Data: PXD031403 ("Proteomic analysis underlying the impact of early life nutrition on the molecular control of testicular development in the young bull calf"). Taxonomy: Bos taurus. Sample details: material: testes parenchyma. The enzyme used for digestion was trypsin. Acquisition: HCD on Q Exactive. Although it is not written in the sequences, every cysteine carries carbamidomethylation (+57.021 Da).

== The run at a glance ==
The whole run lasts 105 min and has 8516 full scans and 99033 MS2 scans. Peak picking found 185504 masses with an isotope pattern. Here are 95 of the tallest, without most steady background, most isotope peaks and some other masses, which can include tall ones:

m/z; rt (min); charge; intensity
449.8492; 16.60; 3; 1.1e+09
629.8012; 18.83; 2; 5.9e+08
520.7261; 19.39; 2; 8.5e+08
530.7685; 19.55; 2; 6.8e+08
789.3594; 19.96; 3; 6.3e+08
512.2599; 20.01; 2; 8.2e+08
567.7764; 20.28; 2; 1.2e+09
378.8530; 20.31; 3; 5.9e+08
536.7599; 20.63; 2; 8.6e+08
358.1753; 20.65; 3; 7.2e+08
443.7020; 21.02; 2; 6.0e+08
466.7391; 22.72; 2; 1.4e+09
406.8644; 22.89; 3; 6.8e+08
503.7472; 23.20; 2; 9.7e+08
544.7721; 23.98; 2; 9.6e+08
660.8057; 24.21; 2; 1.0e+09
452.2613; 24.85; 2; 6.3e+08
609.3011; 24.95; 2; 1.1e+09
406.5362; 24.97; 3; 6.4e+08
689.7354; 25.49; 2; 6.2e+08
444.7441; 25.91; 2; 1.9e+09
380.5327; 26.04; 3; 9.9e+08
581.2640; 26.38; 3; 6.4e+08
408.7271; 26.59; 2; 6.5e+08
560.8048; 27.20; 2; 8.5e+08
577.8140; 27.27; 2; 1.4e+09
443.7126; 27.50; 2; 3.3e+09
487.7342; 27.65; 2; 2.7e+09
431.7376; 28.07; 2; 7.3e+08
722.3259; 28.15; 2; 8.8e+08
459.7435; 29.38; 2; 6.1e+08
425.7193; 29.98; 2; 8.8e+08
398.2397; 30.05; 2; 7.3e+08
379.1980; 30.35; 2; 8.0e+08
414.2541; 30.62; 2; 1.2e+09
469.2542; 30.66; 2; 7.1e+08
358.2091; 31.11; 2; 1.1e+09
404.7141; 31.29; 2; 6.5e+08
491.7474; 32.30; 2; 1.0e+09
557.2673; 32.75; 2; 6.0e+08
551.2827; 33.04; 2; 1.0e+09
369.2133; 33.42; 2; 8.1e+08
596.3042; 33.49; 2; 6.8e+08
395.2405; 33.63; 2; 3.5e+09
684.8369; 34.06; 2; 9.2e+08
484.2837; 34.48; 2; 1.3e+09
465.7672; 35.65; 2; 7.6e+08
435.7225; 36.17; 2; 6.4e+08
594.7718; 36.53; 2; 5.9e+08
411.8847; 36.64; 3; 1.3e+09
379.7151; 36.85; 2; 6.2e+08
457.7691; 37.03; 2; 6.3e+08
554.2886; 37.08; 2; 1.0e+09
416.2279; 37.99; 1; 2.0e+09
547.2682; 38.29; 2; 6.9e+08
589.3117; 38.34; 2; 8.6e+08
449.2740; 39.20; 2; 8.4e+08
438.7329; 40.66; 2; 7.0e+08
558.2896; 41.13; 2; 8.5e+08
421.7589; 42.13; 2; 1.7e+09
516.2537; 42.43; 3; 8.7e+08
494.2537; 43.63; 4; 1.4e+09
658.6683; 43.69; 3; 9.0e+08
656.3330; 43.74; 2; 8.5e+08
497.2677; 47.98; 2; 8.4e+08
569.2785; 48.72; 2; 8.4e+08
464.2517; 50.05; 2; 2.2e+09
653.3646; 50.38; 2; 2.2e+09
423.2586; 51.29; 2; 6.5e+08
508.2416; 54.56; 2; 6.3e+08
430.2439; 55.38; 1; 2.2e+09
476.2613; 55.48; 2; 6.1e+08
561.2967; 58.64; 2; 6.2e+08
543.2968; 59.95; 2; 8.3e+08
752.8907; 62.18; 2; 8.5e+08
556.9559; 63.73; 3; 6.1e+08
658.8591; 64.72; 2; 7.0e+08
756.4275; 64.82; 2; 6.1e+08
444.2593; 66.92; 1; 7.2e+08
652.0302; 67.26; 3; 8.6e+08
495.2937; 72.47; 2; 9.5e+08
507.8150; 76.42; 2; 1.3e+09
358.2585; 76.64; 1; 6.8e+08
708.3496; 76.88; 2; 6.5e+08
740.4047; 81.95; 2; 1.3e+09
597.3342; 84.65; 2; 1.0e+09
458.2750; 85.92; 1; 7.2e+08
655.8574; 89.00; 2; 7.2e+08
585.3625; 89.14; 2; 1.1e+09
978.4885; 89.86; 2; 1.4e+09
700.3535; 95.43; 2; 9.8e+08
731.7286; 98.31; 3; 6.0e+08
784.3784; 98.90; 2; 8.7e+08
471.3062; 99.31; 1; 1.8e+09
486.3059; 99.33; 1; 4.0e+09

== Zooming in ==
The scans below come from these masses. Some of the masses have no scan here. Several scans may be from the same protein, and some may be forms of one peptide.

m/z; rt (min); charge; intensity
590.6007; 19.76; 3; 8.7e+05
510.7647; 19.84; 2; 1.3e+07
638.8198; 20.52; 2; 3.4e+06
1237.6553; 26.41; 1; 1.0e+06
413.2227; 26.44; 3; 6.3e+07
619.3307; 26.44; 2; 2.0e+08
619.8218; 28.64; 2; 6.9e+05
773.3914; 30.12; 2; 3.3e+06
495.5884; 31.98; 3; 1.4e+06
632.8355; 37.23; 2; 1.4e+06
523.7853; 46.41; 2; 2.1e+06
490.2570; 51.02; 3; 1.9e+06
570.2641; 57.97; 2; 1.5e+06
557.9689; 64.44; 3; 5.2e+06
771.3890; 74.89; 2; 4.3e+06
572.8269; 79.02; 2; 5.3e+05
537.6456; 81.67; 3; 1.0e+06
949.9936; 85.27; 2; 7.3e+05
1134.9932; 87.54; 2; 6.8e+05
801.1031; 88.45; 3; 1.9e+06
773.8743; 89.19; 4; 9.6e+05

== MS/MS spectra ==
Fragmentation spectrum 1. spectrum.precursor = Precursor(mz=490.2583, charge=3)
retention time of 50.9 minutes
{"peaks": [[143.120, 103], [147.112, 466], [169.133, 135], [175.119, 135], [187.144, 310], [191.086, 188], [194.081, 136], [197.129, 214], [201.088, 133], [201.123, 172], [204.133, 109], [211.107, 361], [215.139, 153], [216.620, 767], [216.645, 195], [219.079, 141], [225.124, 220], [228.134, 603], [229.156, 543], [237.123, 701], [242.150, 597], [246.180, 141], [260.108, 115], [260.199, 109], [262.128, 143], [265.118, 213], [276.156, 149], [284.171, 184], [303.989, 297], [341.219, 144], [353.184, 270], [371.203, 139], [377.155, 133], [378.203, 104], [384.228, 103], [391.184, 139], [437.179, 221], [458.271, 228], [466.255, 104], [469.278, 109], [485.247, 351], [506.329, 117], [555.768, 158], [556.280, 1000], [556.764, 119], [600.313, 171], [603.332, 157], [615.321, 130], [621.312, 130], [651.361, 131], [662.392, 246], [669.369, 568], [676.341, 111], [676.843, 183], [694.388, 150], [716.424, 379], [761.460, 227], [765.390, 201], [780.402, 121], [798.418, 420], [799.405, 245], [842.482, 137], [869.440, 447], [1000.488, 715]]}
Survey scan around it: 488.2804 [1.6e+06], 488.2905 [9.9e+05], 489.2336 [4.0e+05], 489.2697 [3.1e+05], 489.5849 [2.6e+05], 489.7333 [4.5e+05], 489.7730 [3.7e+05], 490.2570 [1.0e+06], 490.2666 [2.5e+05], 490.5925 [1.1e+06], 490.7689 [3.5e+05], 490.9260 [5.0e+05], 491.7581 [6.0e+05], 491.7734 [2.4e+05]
Peptide call: VQLQMAELANSHK, 0.99
Source protein: Rab GTPase-binding effector protein 2 (RABEP2, A4FUG8)
Assigned peaks: 147.112 y1; 201.088 internal-AE; 211.107 b2-17; 228.134 b2; 242.150 internal-QL; 260.108 internal-QM; 284.171 y2; 341.219 b3; 371.203 y3; 469.278 b4; 485.247 y4; 555.768 y10-18^2; 556.280 y5; 600.313 b5; 621.312 y11^2; 651.361 y6-18; 669.369 y6; 676.341 y12-18^2; 676.843 y12-17^2; 780.402 y7-18; 798.418 y7; 869.440 y8; 1000.488 y9

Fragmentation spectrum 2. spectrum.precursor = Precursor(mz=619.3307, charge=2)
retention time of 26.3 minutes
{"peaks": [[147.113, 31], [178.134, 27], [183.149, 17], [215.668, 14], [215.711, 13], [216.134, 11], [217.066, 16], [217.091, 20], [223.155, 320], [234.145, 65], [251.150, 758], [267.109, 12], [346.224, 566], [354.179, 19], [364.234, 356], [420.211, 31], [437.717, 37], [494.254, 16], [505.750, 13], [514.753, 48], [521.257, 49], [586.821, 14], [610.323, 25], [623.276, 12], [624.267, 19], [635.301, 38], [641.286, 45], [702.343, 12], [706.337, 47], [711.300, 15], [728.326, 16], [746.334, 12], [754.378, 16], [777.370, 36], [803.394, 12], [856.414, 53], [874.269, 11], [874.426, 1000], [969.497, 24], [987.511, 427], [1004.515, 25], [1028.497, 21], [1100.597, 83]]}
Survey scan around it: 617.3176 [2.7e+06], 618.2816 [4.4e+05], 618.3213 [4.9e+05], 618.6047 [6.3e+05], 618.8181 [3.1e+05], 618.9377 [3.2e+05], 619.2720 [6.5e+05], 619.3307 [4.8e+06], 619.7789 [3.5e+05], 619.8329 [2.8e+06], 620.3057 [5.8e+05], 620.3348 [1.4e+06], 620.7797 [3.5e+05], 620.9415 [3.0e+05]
Peptide call: HLIPAANTGESK, 0.99
Source protein: 14-3-3 protein epsilon (YWHAE, P62261)
Assigned peaks: 147.113 y1; 216.134 y2-18; 223.155 a2; 234.145 y2; 251.150 b2; 346.224 b3-18; 354.179 internal-PAAN; 364.234 b3; 420.211 y4; 437.717 y9^2; 494.254 y10^2; 521.257 y5; 610.323 precursor-18^2; 635.301 y6; 706.337 y7; 777.370 y8; 856.414 y9-18; 874.426 y9; 969.497 y10-18; 987.511 y10; 1004.515 b10; 1100.597 y11

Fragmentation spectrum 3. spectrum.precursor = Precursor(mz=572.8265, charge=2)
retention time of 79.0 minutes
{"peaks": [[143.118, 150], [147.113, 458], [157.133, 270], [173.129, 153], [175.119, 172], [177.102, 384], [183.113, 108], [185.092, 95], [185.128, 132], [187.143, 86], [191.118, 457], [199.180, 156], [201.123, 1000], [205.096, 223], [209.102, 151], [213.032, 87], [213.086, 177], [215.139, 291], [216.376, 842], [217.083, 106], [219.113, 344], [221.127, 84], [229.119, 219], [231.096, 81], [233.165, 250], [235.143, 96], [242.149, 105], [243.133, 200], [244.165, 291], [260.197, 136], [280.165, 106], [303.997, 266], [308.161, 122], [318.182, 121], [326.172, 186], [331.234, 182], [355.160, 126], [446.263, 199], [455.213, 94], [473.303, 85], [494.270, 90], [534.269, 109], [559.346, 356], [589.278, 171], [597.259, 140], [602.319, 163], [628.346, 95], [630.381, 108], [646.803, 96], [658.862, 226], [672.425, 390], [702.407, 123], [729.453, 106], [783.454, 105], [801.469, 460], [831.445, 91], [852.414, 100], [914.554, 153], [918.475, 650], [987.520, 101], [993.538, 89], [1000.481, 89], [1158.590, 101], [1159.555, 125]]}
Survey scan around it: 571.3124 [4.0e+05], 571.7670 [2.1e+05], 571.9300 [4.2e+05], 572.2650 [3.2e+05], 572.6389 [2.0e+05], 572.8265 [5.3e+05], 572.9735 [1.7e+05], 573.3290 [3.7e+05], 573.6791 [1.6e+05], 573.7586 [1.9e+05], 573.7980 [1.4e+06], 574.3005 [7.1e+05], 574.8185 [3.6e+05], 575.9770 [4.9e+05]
Peptide call: ETIEIIDLAK, 0.99
Source protein: Kinesin-like protein KIF21A (KIF21A, A0AAA9S5G5)
Assigned peaks: 147.113 y1; 201.123 y2-17; 213.086 b2-18; 231.096 b2; 326.172 b3-18; 331.234 y3; 446.263 y4; 455.213 b4-18; 559.346 y5; 672.425 y6; 783.454 y7-18; 801.469 y7; 914.554 y8
Further peaks fit a co-eluting peptide: DLSEELEALK, charge 2, m/z 573.80; its peaks: 229.119 b2; 260.197 y2; 702.407 y6; 831.445 y7; 918.475 y8; 1000.481 b9

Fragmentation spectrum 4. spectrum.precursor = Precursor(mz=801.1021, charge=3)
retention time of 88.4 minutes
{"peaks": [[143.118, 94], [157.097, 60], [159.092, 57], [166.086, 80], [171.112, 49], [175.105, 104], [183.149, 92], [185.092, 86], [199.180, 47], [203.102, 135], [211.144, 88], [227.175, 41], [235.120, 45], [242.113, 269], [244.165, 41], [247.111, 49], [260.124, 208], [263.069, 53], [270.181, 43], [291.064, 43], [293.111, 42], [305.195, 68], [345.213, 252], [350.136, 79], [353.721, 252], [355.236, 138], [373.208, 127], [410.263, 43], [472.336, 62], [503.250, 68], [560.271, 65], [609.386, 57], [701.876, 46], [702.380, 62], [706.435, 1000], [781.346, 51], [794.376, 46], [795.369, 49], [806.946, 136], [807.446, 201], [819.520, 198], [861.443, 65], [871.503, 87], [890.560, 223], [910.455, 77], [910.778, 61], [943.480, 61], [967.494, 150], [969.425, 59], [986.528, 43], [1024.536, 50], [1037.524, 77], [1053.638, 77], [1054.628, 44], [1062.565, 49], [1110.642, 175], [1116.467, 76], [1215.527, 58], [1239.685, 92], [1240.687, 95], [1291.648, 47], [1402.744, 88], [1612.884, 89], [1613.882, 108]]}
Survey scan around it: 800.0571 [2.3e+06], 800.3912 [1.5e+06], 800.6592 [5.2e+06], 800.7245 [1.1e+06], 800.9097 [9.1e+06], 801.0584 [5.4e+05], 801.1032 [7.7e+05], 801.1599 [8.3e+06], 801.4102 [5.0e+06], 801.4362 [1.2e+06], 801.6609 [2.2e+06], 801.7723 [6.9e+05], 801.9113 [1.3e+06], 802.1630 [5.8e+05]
Peptide call: LLQLPSMTVENIAVSAHQPQPK, 0.60
Source protein: Ubiquitin associated protein 2 (UBAP2, E1BA82), if the peptide is right
Assigned peaks: 199.180 a2; 227.175 b2; 244.165 y2; 355.236 b3; 910.455 y17-17^2; 967.494 y18^2; 1062.565 y10
Further peaks fit a co-eluting peptide: TTGIVM(ox)DSGDGVTHTVPIYEGYALPHAILR, charge 4, m/z 800.66; its peaks: 203.102 b2; 260.124 b3; 373.208 b4; 609.386 y5; 706.435 y6; 819.520 y7; 890.560 y8; 1110.642 y10; 1239.685 y11; 1402.744 y12; 1612.884 y14

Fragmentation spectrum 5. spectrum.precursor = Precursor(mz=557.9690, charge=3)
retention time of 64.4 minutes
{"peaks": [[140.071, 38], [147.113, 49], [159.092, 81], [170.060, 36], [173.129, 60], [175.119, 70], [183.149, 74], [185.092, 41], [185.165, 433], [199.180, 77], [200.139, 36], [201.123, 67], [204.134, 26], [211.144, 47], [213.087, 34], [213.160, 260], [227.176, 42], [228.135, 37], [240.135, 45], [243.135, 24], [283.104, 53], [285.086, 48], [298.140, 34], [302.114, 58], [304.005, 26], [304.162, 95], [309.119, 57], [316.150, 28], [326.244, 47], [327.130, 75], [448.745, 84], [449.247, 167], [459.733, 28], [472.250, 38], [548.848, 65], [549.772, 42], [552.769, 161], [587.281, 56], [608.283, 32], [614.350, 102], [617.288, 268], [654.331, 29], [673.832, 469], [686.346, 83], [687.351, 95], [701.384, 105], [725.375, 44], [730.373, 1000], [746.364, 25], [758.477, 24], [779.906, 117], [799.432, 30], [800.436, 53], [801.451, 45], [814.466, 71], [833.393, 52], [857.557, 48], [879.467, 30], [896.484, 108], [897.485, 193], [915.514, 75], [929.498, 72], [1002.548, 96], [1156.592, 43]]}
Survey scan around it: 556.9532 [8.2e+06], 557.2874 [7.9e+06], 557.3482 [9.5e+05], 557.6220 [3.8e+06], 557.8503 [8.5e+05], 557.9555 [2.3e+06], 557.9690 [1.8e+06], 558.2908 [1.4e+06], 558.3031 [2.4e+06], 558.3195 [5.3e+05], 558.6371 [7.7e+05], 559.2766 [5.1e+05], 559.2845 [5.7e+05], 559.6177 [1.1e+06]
Peptide call: LVILEGELERSEER, 0.80; else LVIIEGDLERTEER, 0.10
Source protein: Tropomyosin beta chain (TPM2, Q5KR48), if the peptide is right
Assigned peaks under the best match: 175.119 y1; 185.165 a2; 199.180 internal-IL-28; 213.160 b2; 227.176 internal-IL; 243.135 internal-LE; 304.162 y2; 326.244 b3; 459.733 y7^2; 552.769 y9^2; 608.283 y10-18^2; 617.288 y10^2; 673.832 y11^2; 730.373 y12^2; 779.906 y13^2
Further peaks fit a co-eluting peptide: ETNLDSLPLVDTHSK, charge 3, m/z 556.95; its peaks: 147.113 y1; 472.250 y4; 587.281 y5; 686.346 y6; 799.432 y7; 896.484 y8

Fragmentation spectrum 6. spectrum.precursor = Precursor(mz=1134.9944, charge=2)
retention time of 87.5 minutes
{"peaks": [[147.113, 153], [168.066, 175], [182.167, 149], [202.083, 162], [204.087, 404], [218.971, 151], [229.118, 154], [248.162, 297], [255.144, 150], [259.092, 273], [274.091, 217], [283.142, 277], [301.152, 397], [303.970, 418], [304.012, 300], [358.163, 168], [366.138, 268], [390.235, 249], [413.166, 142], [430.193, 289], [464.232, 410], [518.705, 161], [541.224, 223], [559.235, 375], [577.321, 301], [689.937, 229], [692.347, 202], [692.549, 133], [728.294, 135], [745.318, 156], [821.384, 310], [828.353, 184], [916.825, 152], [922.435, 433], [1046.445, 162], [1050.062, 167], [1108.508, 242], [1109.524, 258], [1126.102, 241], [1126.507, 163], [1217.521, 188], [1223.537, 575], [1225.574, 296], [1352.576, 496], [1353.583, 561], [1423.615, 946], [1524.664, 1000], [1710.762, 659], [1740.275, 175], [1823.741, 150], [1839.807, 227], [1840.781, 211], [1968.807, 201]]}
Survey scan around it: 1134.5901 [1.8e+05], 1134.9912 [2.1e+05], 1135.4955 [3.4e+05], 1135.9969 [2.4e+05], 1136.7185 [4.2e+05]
Peptide call: NSVEEWTAEDWTEDLSETK, 0.99
Source protein: Ubiquitin associated protein 2 (UBAP2, E1BA82)
Assigned peaks: 147.113 y1; 202.083 b2; 229.118 internal-VE; 248.162 y2; 259.092 internal-EE; 283.142 b3-18; 301.152 b3; 358.163 internal-VEE; 413.166 b4-17; 430.193 b4; 464.232 y4; 541.224 b5-18; 559.235 b5; 577.321 y5; 692.347 y6; 728.294 b6-17; 745.318 b6; 821.384 y7; 828.353 b7-18; 922.435 y8; 1046.445 b9; 1108.508 y9; 1223.537 y10; 1352.576 y11; 1353.583 y11 iso1; 1423.615 y12; 1524.664 y13; 1710.762 y14; 1839.807 y15; 1968.807 y16

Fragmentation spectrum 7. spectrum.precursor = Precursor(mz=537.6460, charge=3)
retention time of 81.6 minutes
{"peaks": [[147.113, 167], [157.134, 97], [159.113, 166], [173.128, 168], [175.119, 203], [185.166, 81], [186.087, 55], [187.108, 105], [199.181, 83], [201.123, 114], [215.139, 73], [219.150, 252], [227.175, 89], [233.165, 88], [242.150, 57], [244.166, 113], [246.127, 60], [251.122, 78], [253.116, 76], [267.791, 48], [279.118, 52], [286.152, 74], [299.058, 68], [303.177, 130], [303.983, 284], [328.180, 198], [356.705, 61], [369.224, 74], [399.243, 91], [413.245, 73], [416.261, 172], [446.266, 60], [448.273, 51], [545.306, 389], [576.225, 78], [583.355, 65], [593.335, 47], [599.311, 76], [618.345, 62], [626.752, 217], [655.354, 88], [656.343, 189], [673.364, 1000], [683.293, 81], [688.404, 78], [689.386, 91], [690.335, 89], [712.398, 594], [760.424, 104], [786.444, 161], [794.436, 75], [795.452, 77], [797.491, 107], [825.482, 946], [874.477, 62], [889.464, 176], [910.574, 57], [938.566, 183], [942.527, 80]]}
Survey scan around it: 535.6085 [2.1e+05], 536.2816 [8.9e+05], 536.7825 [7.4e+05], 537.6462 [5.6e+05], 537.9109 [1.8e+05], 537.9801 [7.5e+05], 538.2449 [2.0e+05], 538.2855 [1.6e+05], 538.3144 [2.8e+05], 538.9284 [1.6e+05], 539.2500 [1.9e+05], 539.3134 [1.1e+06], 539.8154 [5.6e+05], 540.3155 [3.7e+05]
Peptide call: LLRAEELIQEIQR, 0.99
Source protein: Rab GTPase-binding effector protein 2 (RABEP2, A4FUG8)
Assigned peaks: 175.119 y1; 199.181 a2; 219.150 b4-17^2; 227.175 b2; 242.150 internal-IQ; 286.152 y2-17; 303.177 y2; 328.180 y5-18^2; 356.705 b6^2; 413.245 b7^2; 416.261 y3; 545.306 y4; 583.355 b5; 655.354 y5-18; 673.364 y5; 712.398 b6; 786.444 y6; 797.491 a7; 825.482 b7; 910.574 a8; 938.566 b8

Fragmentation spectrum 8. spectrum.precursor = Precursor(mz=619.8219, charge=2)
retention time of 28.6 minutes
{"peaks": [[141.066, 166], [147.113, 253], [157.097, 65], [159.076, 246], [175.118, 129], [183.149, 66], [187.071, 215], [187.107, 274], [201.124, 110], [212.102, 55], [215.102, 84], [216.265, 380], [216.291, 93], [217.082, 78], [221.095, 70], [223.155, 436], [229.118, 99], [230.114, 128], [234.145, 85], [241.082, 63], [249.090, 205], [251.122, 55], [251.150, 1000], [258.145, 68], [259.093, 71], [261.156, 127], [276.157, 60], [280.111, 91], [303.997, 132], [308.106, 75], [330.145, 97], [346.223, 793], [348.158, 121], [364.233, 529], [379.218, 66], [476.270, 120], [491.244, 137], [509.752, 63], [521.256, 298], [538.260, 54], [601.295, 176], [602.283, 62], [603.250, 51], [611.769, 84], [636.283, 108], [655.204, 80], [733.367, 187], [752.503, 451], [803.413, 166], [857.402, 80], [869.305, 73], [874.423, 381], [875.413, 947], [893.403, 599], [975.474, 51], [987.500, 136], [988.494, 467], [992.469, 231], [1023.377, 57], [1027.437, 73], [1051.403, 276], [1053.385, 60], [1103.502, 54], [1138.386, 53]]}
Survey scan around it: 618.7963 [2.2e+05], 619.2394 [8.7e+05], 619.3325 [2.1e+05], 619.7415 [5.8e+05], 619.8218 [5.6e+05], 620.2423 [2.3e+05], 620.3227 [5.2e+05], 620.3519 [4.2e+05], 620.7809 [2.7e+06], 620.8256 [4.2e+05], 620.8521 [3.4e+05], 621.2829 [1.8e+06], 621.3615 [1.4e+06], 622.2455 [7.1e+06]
Compared with scan 2, the neutral mass is about 0.98 Da heavier. Shared peaks include scan 2's b2, b3, y1, y2 and y5. Shifted by that mass: scan 2's y6 to 636.283, y9 to 875.413, y10 to 988.494.
Peptide call: HLIPAAN(deam)TGESK, 0.98
Source protein: 14-3-3 protein epsilon (YWHAE, P62261)
Assigned peaks: 141.066 internal-TG-18; 147.113 y1; 159.076 internal-TG; 187.071 internal-AN(deam); 217.082 internal-N(deam)T; 223.155 a2; 234.145 y2; 251.150 b2; 346.223 b3-18; 364.233 b3; 521.256 y5; 538.260 b11-17^2; 636.283 y6; 857.402 y9-18; 875.413 y9; 988.494 y10

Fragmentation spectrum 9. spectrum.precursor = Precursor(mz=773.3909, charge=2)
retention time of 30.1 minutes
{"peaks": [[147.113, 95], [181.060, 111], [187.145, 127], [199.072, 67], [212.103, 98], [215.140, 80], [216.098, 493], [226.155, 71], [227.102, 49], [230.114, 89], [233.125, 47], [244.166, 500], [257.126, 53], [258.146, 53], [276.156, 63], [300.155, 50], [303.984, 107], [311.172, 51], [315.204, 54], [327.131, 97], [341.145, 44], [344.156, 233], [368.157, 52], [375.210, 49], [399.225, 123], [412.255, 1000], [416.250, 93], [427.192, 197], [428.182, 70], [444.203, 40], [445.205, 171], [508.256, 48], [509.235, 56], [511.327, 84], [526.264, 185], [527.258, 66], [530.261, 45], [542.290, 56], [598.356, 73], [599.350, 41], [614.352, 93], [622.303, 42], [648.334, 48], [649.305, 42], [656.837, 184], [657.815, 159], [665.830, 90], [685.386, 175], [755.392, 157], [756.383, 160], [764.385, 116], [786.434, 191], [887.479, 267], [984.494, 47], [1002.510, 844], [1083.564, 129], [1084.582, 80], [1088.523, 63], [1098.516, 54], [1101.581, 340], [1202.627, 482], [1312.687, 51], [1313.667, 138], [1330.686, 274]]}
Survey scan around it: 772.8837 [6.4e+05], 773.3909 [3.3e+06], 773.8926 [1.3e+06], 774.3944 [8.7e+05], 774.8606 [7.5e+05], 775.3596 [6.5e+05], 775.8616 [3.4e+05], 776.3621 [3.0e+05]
Peptide call: SQQTVDTTSSVPAPK, 0.99
Source protein: Ubiquitin associated protein 2 (UBAP2, E1BA82)
Assigned peaks: 147.113 y1; 199.072 b2-17; 212.103 internal-QT-18; 216.098 b2; 226.155 y2-18; 230.114 internal-QT; 244.166 y2; 257.126 internal-QQ; 315.204 y3; 327.131 b3-17; 344.156 b3; 412.255 y4; 427.192 b4-18; 445.205 b4; 511.327 y5; 526.264 b5-18; 542.290 y11-18^2; 598.356 y6; 656.837 y13-18^2; 685.386 y7; 764.385 precursor-18^2; 786.434 y8; 887.479 y9; 984.494 y10-18; 1002.510 y10; 1083.564 y11-18; 1101.581 y11; 1202.627 y12; 1313.667 y13-17; 1330.686 y13

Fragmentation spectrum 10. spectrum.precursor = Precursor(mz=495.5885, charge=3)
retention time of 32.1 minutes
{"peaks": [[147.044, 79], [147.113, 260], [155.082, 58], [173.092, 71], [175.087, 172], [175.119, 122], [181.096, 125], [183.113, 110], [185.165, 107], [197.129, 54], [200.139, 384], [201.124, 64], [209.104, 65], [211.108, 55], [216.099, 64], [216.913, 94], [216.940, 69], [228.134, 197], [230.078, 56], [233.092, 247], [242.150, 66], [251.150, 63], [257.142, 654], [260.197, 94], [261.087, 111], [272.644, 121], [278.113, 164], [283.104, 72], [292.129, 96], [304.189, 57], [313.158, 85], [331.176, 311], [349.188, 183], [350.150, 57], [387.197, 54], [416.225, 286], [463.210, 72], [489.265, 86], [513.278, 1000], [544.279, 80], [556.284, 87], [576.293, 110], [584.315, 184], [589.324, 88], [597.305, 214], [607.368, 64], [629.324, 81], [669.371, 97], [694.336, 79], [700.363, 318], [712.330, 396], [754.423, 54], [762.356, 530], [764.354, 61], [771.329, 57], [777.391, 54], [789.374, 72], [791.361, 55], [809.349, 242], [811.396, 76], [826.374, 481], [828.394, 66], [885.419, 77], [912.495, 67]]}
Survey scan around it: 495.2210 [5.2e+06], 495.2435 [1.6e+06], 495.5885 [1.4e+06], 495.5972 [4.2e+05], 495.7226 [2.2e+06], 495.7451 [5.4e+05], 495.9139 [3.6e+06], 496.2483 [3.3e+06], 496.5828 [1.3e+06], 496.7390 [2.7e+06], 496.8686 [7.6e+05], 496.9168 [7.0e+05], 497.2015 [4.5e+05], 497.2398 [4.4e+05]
Relative to scan 1, this peptide measures about 15.99 Da heavier. Shared peaks include scan 1's b2, y1, y5 and y6.
Peptide call: VQLQM(ox)AELANSHK, 0.90
Source protein: Rab GTPase-binding effector protein 2 (RABEP2, A4FUG8)
Assigned peaks: 147.113 y1; 200.139 a2; 211.108 b2-17; 228.134 b2; 556.284 y5; 669.371 y6

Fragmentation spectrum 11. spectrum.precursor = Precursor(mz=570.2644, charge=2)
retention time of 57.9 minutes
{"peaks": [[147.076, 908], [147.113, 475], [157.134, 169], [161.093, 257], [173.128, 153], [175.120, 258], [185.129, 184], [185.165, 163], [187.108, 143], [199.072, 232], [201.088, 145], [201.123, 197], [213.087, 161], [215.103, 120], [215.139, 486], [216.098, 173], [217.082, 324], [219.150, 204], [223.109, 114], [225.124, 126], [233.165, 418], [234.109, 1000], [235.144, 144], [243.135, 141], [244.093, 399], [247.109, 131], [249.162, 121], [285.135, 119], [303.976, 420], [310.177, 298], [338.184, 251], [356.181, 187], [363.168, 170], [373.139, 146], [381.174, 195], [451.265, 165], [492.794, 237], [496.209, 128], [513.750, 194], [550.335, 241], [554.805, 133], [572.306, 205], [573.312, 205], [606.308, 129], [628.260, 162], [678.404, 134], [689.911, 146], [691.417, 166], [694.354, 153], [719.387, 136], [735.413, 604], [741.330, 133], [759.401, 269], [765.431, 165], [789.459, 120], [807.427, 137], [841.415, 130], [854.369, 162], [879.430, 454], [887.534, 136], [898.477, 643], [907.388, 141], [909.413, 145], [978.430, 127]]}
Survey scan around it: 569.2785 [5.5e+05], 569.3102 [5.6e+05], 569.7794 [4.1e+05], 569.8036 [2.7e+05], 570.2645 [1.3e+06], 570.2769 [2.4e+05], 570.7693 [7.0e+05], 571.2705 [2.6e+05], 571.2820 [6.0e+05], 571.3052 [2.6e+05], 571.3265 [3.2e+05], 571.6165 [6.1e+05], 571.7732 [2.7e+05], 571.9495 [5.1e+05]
Peptide call: DQETTALFSQ, 0.95
Source protein: FMR1 neighbor (FMR1NB, F1N5M5)
Assigned peaks: 147.076 y1; 216.098 a2; 217.082 y2-17; 234.109 y2; 244.093 b2; 363.168 y3-18; 373.139 b3; 381.174 y3; 628.260 b6-18
Further peaks fit a co-eluting peptide: ELYGQVLYR, charge 2, m/z 570.81; its peaks: 175.120 y1; 243.135 b2; 338.184 y2; 451.265 y3; 550.335 y4; 735.413 y6; 898.477 y7

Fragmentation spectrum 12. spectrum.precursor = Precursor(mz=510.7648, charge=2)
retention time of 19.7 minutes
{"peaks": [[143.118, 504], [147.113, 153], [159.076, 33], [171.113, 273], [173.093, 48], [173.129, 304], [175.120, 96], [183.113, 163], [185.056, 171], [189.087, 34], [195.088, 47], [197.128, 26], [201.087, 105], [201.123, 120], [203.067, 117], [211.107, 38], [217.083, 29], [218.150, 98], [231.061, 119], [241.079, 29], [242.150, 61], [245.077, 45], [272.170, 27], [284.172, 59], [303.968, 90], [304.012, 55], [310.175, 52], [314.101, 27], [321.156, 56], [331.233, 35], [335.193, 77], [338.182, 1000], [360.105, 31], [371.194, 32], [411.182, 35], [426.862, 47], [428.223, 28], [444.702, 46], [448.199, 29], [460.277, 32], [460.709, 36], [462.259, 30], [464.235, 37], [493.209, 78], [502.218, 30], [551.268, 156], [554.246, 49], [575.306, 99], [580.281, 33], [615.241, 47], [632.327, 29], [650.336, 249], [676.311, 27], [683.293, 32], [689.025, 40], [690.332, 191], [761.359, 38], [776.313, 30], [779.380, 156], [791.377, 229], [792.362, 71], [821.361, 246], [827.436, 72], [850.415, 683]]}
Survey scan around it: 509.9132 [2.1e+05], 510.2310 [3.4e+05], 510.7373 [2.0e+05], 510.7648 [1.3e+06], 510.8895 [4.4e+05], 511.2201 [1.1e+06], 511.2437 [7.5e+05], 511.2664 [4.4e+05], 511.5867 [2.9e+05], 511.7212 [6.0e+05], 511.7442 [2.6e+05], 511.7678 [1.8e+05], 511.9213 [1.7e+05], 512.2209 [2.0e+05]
Peptide call: AVAEVSESTK, 0.99
Source protein: Rab GTPase-binding effector protein 2 (RABEP2, A4FUG8)
Assigned peaks: 143.118 a2; 147.113 y1; 171.113 b2; 242.150 b3; 335.193 y3; 371.194 b4; 464.235 y4; 551.268 y5; 632.327 y6-18; 650.336 y6; 779.380 y7; 850.415 y8

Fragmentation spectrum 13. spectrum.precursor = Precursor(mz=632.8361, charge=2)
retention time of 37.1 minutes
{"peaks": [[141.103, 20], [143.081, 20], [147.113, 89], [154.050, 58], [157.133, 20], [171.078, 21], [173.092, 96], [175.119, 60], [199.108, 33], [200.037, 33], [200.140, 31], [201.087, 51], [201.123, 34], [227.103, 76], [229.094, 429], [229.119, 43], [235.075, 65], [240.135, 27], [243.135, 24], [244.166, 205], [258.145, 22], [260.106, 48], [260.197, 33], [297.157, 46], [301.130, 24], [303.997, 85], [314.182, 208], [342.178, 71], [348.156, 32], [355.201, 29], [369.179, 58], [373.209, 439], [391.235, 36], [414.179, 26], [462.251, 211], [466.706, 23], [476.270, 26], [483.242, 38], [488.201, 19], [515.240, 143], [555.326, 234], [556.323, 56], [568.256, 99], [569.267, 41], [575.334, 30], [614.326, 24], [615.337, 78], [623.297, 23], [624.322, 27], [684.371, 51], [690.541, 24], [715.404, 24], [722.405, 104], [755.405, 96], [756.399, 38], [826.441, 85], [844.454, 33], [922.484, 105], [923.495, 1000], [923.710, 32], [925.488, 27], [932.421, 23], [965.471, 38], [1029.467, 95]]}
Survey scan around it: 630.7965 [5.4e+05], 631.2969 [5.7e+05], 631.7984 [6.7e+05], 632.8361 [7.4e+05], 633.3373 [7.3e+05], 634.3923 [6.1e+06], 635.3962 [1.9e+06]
Peptide call: GGNLPAAEPSPVR, 0.99
Source protein: DNA ligase (LIG3, F1MQY1)
Assigned peaks: 143.081 internal-AA; 173.092 internal-AE-28; 175.119 y1; 199.108 internal-EP-28; 201.087 internal-AE; 227.103 internal-EP; 229.094 b3; 240.135 internal-PAA; 314.182 a4; 342.178 b4; 369.179 internal-PAAE; 462.251 y9^2; 555.326 y5; 624.322 precursor-17^2; 684.371 y6; 755.405 y7; 826.441 y8; 923.495 y9

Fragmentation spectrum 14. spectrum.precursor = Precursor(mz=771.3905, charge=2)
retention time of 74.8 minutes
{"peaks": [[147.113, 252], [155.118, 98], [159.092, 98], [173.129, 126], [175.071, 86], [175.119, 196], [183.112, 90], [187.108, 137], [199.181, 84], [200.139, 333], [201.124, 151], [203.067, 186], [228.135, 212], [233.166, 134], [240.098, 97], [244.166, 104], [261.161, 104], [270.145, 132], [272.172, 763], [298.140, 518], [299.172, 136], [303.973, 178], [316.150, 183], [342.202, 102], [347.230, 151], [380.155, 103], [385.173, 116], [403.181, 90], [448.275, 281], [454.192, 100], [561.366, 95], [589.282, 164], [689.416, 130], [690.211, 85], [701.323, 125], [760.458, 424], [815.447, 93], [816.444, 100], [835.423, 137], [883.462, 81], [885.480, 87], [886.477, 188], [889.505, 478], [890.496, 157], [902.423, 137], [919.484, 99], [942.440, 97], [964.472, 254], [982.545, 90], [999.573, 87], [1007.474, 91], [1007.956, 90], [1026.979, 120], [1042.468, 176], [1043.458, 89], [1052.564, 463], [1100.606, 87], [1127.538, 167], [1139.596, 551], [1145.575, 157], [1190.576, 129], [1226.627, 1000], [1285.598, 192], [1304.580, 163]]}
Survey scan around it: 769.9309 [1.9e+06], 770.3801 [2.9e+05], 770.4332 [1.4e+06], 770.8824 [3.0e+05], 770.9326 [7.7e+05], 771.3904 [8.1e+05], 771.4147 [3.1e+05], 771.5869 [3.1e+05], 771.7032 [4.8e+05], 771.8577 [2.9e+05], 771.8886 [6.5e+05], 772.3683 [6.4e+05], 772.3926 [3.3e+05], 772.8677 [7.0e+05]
Peptide call: DSISSYEAQITSLK, 0.99
Source protein: Rab GTPase-binding effector protein 2 (RABEP2, A4FUG8)
Assigned peaks: 147.113 y1; 173.129 internal-SI-28; 175.071 a2; 183.112 internal-SI-18; 201.124 internal-SI; 203.067 b2; 298.140 b3-18; 316.150 b3; 347.230 y3; 385.173 b4-18; 403.181 b4; 448.275 y4; 561.366 y5; 689.416 y6; 760.458 y7; 889.505 y8; 1052.564 y9; 1139.596 y10; 1226.627 y11

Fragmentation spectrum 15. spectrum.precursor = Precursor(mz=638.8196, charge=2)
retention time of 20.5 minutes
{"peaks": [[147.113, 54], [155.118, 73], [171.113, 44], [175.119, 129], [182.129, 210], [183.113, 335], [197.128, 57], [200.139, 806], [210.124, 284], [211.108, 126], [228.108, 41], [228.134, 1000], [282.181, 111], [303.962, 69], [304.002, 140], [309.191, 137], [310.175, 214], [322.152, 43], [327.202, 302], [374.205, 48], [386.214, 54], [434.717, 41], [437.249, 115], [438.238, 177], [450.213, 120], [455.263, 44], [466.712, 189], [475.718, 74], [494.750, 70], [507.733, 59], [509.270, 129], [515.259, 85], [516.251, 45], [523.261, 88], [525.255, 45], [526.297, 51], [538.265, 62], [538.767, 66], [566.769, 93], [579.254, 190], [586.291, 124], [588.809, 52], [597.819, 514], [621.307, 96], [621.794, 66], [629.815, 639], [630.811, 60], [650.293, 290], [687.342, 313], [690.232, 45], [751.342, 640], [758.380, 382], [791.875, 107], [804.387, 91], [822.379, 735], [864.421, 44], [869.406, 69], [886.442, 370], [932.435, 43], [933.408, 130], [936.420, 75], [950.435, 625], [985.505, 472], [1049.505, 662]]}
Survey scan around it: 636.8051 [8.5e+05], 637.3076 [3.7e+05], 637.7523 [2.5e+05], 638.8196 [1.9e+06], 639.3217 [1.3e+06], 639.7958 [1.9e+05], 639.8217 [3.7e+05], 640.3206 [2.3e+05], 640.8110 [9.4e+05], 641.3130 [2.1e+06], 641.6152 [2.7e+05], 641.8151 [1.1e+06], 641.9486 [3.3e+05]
Peptide call: QVVQATAEQM(ox)R, 0.99
Source protein: Ubiquitin associated protein 2 (UBAP2, E1BA82)
Assigned peaks: 175.119 y1; 200.139 a2; 210.124 b2-18; 211.108 b2-17; 228.134 b2; 309.191 b3-18; 310.175 b3-17; 322.152 y2; 327.202 b3; 386.214 y3-64; 437.249 b4-18; 438.238 b4-17; 450.213 y3; 455.263 b4; 466.712 y8-18^2; 475.718 y8^2; 509.270 b5-17; 515.259 y4-64; 516.251 y9-18^2; 525.255 y9^2; 526.297 b5; 579.254 y4; 586.291 y5-64; 629.815 precursor-18^2; 650.293 y5; 687.342 y6-64; 751.342 y6; 758.380 y7-64; 822.379 y7; 886.442 y8-64; 933.408 y8-17; 950.435 y8; 985.505 y9-64; 1049.505 y9

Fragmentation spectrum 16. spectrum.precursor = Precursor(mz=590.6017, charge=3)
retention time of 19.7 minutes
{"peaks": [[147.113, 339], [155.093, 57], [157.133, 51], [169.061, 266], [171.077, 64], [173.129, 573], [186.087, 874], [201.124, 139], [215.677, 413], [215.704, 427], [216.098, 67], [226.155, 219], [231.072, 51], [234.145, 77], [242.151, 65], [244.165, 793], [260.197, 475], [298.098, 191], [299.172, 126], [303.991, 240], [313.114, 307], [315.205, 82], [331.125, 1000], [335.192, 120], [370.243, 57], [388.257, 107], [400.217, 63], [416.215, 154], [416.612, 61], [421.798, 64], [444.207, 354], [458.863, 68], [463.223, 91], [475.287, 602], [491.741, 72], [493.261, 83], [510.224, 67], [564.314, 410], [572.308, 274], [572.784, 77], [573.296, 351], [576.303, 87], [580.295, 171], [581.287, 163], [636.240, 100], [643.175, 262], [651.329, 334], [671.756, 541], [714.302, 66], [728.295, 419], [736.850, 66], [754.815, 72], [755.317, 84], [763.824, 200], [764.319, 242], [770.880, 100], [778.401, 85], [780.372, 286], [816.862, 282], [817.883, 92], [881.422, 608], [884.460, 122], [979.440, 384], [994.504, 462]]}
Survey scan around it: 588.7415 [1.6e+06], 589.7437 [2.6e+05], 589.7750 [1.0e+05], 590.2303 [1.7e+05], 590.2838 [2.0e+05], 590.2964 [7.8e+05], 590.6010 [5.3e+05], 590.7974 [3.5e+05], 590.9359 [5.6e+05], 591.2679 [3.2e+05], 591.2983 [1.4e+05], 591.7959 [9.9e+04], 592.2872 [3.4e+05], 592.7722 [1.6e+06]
Peptide call: HCDDDARTENGALAPK, 0.99
Source protein: Zinc finger protein 24 (ZNF24, A0ABI0NTK4)
Assigned peaks: 147.113 y1; 226.155 y2-18; 242.151 internal-GAL; 244.165 y2; 298.098 b2; 315.205 y3; 400.217 y8^2; 564.314 y11^2; 636.240 b11^2; 643.175 b5; 671.756 b12^2; 728.295 b13^2; 736.850 y14^2; 754.815 b14-18^2; 755.317 b14-17^2; 763.824 b14^2; 764.319 b14^2 iso1; 816.862 y15^2

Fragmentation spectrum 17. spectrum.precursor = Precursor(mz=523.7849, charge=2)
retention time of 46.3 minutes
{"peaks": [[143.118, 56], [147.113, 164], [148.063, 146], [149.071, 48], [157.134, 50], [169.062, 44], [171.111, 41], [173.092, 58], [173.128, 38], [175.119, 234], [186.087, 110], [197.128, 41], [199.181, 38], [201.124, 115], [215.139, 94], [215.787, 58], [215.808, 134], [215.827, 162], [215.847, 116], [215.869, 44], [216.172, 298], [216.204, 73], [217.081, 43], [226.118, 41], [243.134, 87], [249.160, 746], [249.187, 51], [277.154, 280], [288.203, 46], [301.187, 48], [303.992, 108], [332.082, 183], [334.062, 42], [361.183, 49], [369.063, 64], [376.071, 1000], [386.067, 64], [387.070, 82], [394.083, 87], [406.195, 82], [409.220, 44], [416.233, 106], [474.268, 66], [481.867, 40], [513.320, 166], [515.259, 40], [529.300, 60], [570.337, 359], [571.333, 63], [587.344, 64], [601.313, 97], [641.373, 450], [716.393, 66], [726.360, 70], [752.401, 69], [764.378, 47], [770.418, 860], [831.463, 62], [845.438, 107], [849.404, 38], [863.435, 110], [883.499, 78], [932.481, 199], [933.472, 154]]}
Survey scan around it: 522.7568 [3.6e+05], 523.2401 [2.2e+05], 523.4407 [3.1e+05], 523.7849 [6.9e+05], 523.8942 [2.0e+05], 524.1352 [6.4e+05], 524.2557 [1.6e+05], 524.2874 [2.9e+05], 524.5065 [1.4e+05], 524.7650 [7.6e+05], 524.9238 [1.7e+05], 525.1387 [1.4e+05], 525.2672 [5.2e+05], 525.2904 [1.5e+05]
Peptide call: YLEAGPAGLR, 0.99
Source protein: Hsp70-binding protein 1 (HSPBP1, Q2KJ77)
Assigned peaks: 175.119 y1; 226.118 internal-AGP; 249.160 a2; 277.154 b2; 288.203 y2; 406.195 b3; 513.320 y5; 570.337 y6; 641.373 y7; 752.401 y8-18; 770.418 y8; 883.499 y9

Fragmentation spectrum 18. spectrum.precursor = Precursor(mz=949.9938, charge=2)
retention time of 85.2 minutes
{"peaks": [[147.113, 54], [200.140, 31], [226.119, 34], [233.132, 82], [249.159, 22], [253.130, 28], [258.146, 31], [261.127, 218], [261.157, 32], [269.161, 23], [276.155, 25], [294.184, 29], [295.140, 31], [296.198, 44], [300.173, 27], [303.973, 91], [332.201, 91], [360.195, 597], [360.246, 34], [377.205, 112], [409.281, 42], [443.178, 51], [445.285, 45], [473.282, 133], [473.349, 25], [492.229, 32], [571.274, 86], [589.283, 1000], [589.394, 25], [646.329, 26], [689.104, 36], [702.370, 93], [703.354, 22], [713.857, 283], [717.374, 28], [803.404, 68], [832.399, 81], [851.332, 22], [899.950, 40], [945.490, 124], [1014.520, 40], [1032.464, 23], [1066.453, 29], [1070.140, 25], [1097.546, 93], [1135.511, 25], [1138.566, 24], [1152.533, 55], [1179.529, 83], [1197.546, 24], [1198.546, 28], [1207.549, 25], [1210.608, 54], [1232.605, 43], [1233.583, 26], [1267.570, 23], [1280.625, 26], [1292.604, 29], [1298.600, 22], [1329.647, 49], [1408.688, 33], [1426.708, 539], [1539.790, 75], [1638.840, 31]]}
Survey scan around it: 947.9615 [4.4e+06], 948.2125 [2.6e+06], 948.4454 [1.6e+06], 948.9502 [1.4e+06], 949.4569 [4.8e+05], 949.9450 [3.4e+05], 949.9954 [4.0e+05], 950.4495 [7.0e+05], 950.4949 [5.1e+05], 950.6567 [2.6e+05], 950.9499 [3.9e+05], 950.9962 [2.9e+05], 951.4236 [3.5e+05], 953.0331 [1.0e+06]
Peptide call: M(ox)LVIPPGLSEEEEALQK, 0.90
Source protein: Negative elongation factor E (NELFE, Q0V898)
Assigned peaks: 147.113 y1; 233.132 a2; 258.146 y2-17; 261.127 b2; 296.198 b3-64; 332.201 a3; 360.195 b3; 409.281 b4-64; 445.285 a4; 473.282 b4; 713.857 y13^2; 717.374 y6; 1232.605 y11; 1329.647 y12; 1408.688 y13-18; 1426.708 y13; 1539.790 y14

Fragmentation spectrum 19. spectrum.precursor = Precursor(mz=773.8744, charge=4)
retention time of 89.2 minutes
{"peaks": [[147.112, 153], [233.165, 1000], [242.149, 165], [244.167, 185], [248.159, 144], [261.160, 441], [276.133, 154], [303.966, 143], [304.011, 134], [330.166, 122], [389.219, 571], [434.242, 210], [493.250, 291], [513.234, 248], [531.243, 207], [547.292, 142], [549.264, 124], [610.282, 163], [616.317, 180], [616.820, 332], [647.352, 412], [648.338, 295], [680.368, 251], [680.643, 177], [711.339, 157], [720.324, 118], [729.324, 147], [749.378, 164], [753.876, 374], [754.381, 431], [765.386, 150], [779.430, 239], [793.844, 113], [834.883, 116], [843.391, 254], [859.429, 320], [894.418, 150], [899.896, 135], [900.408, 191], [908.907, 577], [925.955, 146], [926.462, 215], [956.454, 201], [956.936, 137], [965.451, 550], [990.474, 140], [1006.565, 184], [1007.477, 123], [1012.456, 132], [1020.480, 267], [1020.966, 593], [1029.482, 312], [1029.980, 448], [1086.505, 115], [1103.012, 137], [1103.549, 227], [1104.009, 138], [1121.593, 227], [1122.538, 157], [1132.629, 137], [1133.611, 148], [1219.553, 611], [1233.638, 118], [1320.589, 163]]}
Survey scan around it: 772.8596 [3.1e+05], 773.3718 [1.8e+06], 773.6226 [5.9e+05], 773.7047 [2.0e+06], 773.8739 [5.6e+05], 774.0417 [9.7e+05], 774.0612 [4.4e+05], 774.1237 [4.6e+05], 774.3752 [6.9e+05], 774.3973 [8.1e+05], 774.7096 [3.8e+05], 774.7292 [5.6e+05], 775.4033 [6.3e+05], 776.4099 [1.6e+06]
Peptide call: VKLEEDPDGEEGSSIPWNHLPDPEVFR via the M+1 peak, 0.60
Source protein: Zinc finger protein 24 (ZNF24, A0ABI0NTK4), if the peptide is right
Assigned peaks: 647.352 y5; 753.876 y12^2; 754.381 y12^2 iso1; 859.429 y7; 925.955 y16^2; 926.462 b8; 965.451 b9-18; 990.474 y17^2

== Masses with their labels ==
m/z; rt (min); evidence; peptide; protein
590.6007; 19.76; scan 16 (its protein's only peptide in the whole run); HCDDDARTENGALAPK; ZNF24 (rests on one peptide)
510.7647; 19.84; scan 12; AVAEVSESTK; RABEP2
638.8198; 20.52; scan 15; QVVQATAEQM(ox)R; UBAP2
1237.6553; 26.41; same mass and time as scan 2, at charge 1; HLIPAANTGESK; YWHAE
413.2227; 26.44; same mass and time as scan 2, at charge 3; HLIPAANTGESK; YWHAE
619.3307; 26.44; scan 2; HLIPAANTGESK; YWHAE
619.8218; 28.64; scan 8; HLIPAAN(deam)TGESK; YWHAE
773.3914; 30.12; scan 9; SQQTVDTTSSVPAPK; UBAP2
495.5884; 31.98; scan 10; VQLQM(ox)AELANSHK; RABEP2
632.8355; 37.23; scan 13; GGNLPAAEPSPVR; LIG3
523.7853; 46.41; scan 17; YLEAGPAGLR; HSPBP1
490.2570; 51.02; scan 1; VQLQMAELANSHK; RABEP2
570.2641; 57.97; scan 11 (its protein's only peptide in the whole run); DQETTALFSQ; FMR1NB (rests on one peptide)
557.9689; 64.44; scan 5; LVILEGELERSEER (uncertain); TPM2, if the peptide is right
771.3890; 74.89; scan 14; DSISSYEAQITSLK; RABEP2
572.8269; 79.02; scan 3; ETIEIIDLAK; KIF21A
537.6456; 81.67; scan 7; LLRAEELIQEIQR; RABEP2
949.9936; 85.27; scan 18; M(ox)LVIPPGLSEEEEALQK; NELFE
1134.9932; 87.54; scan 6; NSVEEWTAEDWTEDLSETK; UBAP2
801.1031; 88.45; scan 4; LLQLPSMTVENIAVSAHQPQPK (uncertain); UBAP2, if the peptide is right
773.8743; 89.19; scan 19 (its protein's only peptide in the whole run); VKLEEDPDGEEGSSIPWNHLPDPEVFR via the M+1 peak (uncertain); ZNF24, if the peptide is right (rests on one peptide)

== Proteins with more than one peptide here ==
- Scans 1, 7, 10, 12 and 14: 4 peptides of Rab GTPase-binding effector protein 2 (RABEP2, A4FUG8). These scans cover residues 58-67, 91-104, 169-181 and 357-369 of its 585 residues.
- Scans 6, 9 and 15: 3 peptides of Ubiquitin associated protein 2 (UBAP2, E1BA82). These scans cover residues 30-40, 253-271 and 653-667 of its 1137 residues. Scan 4 may belong here too.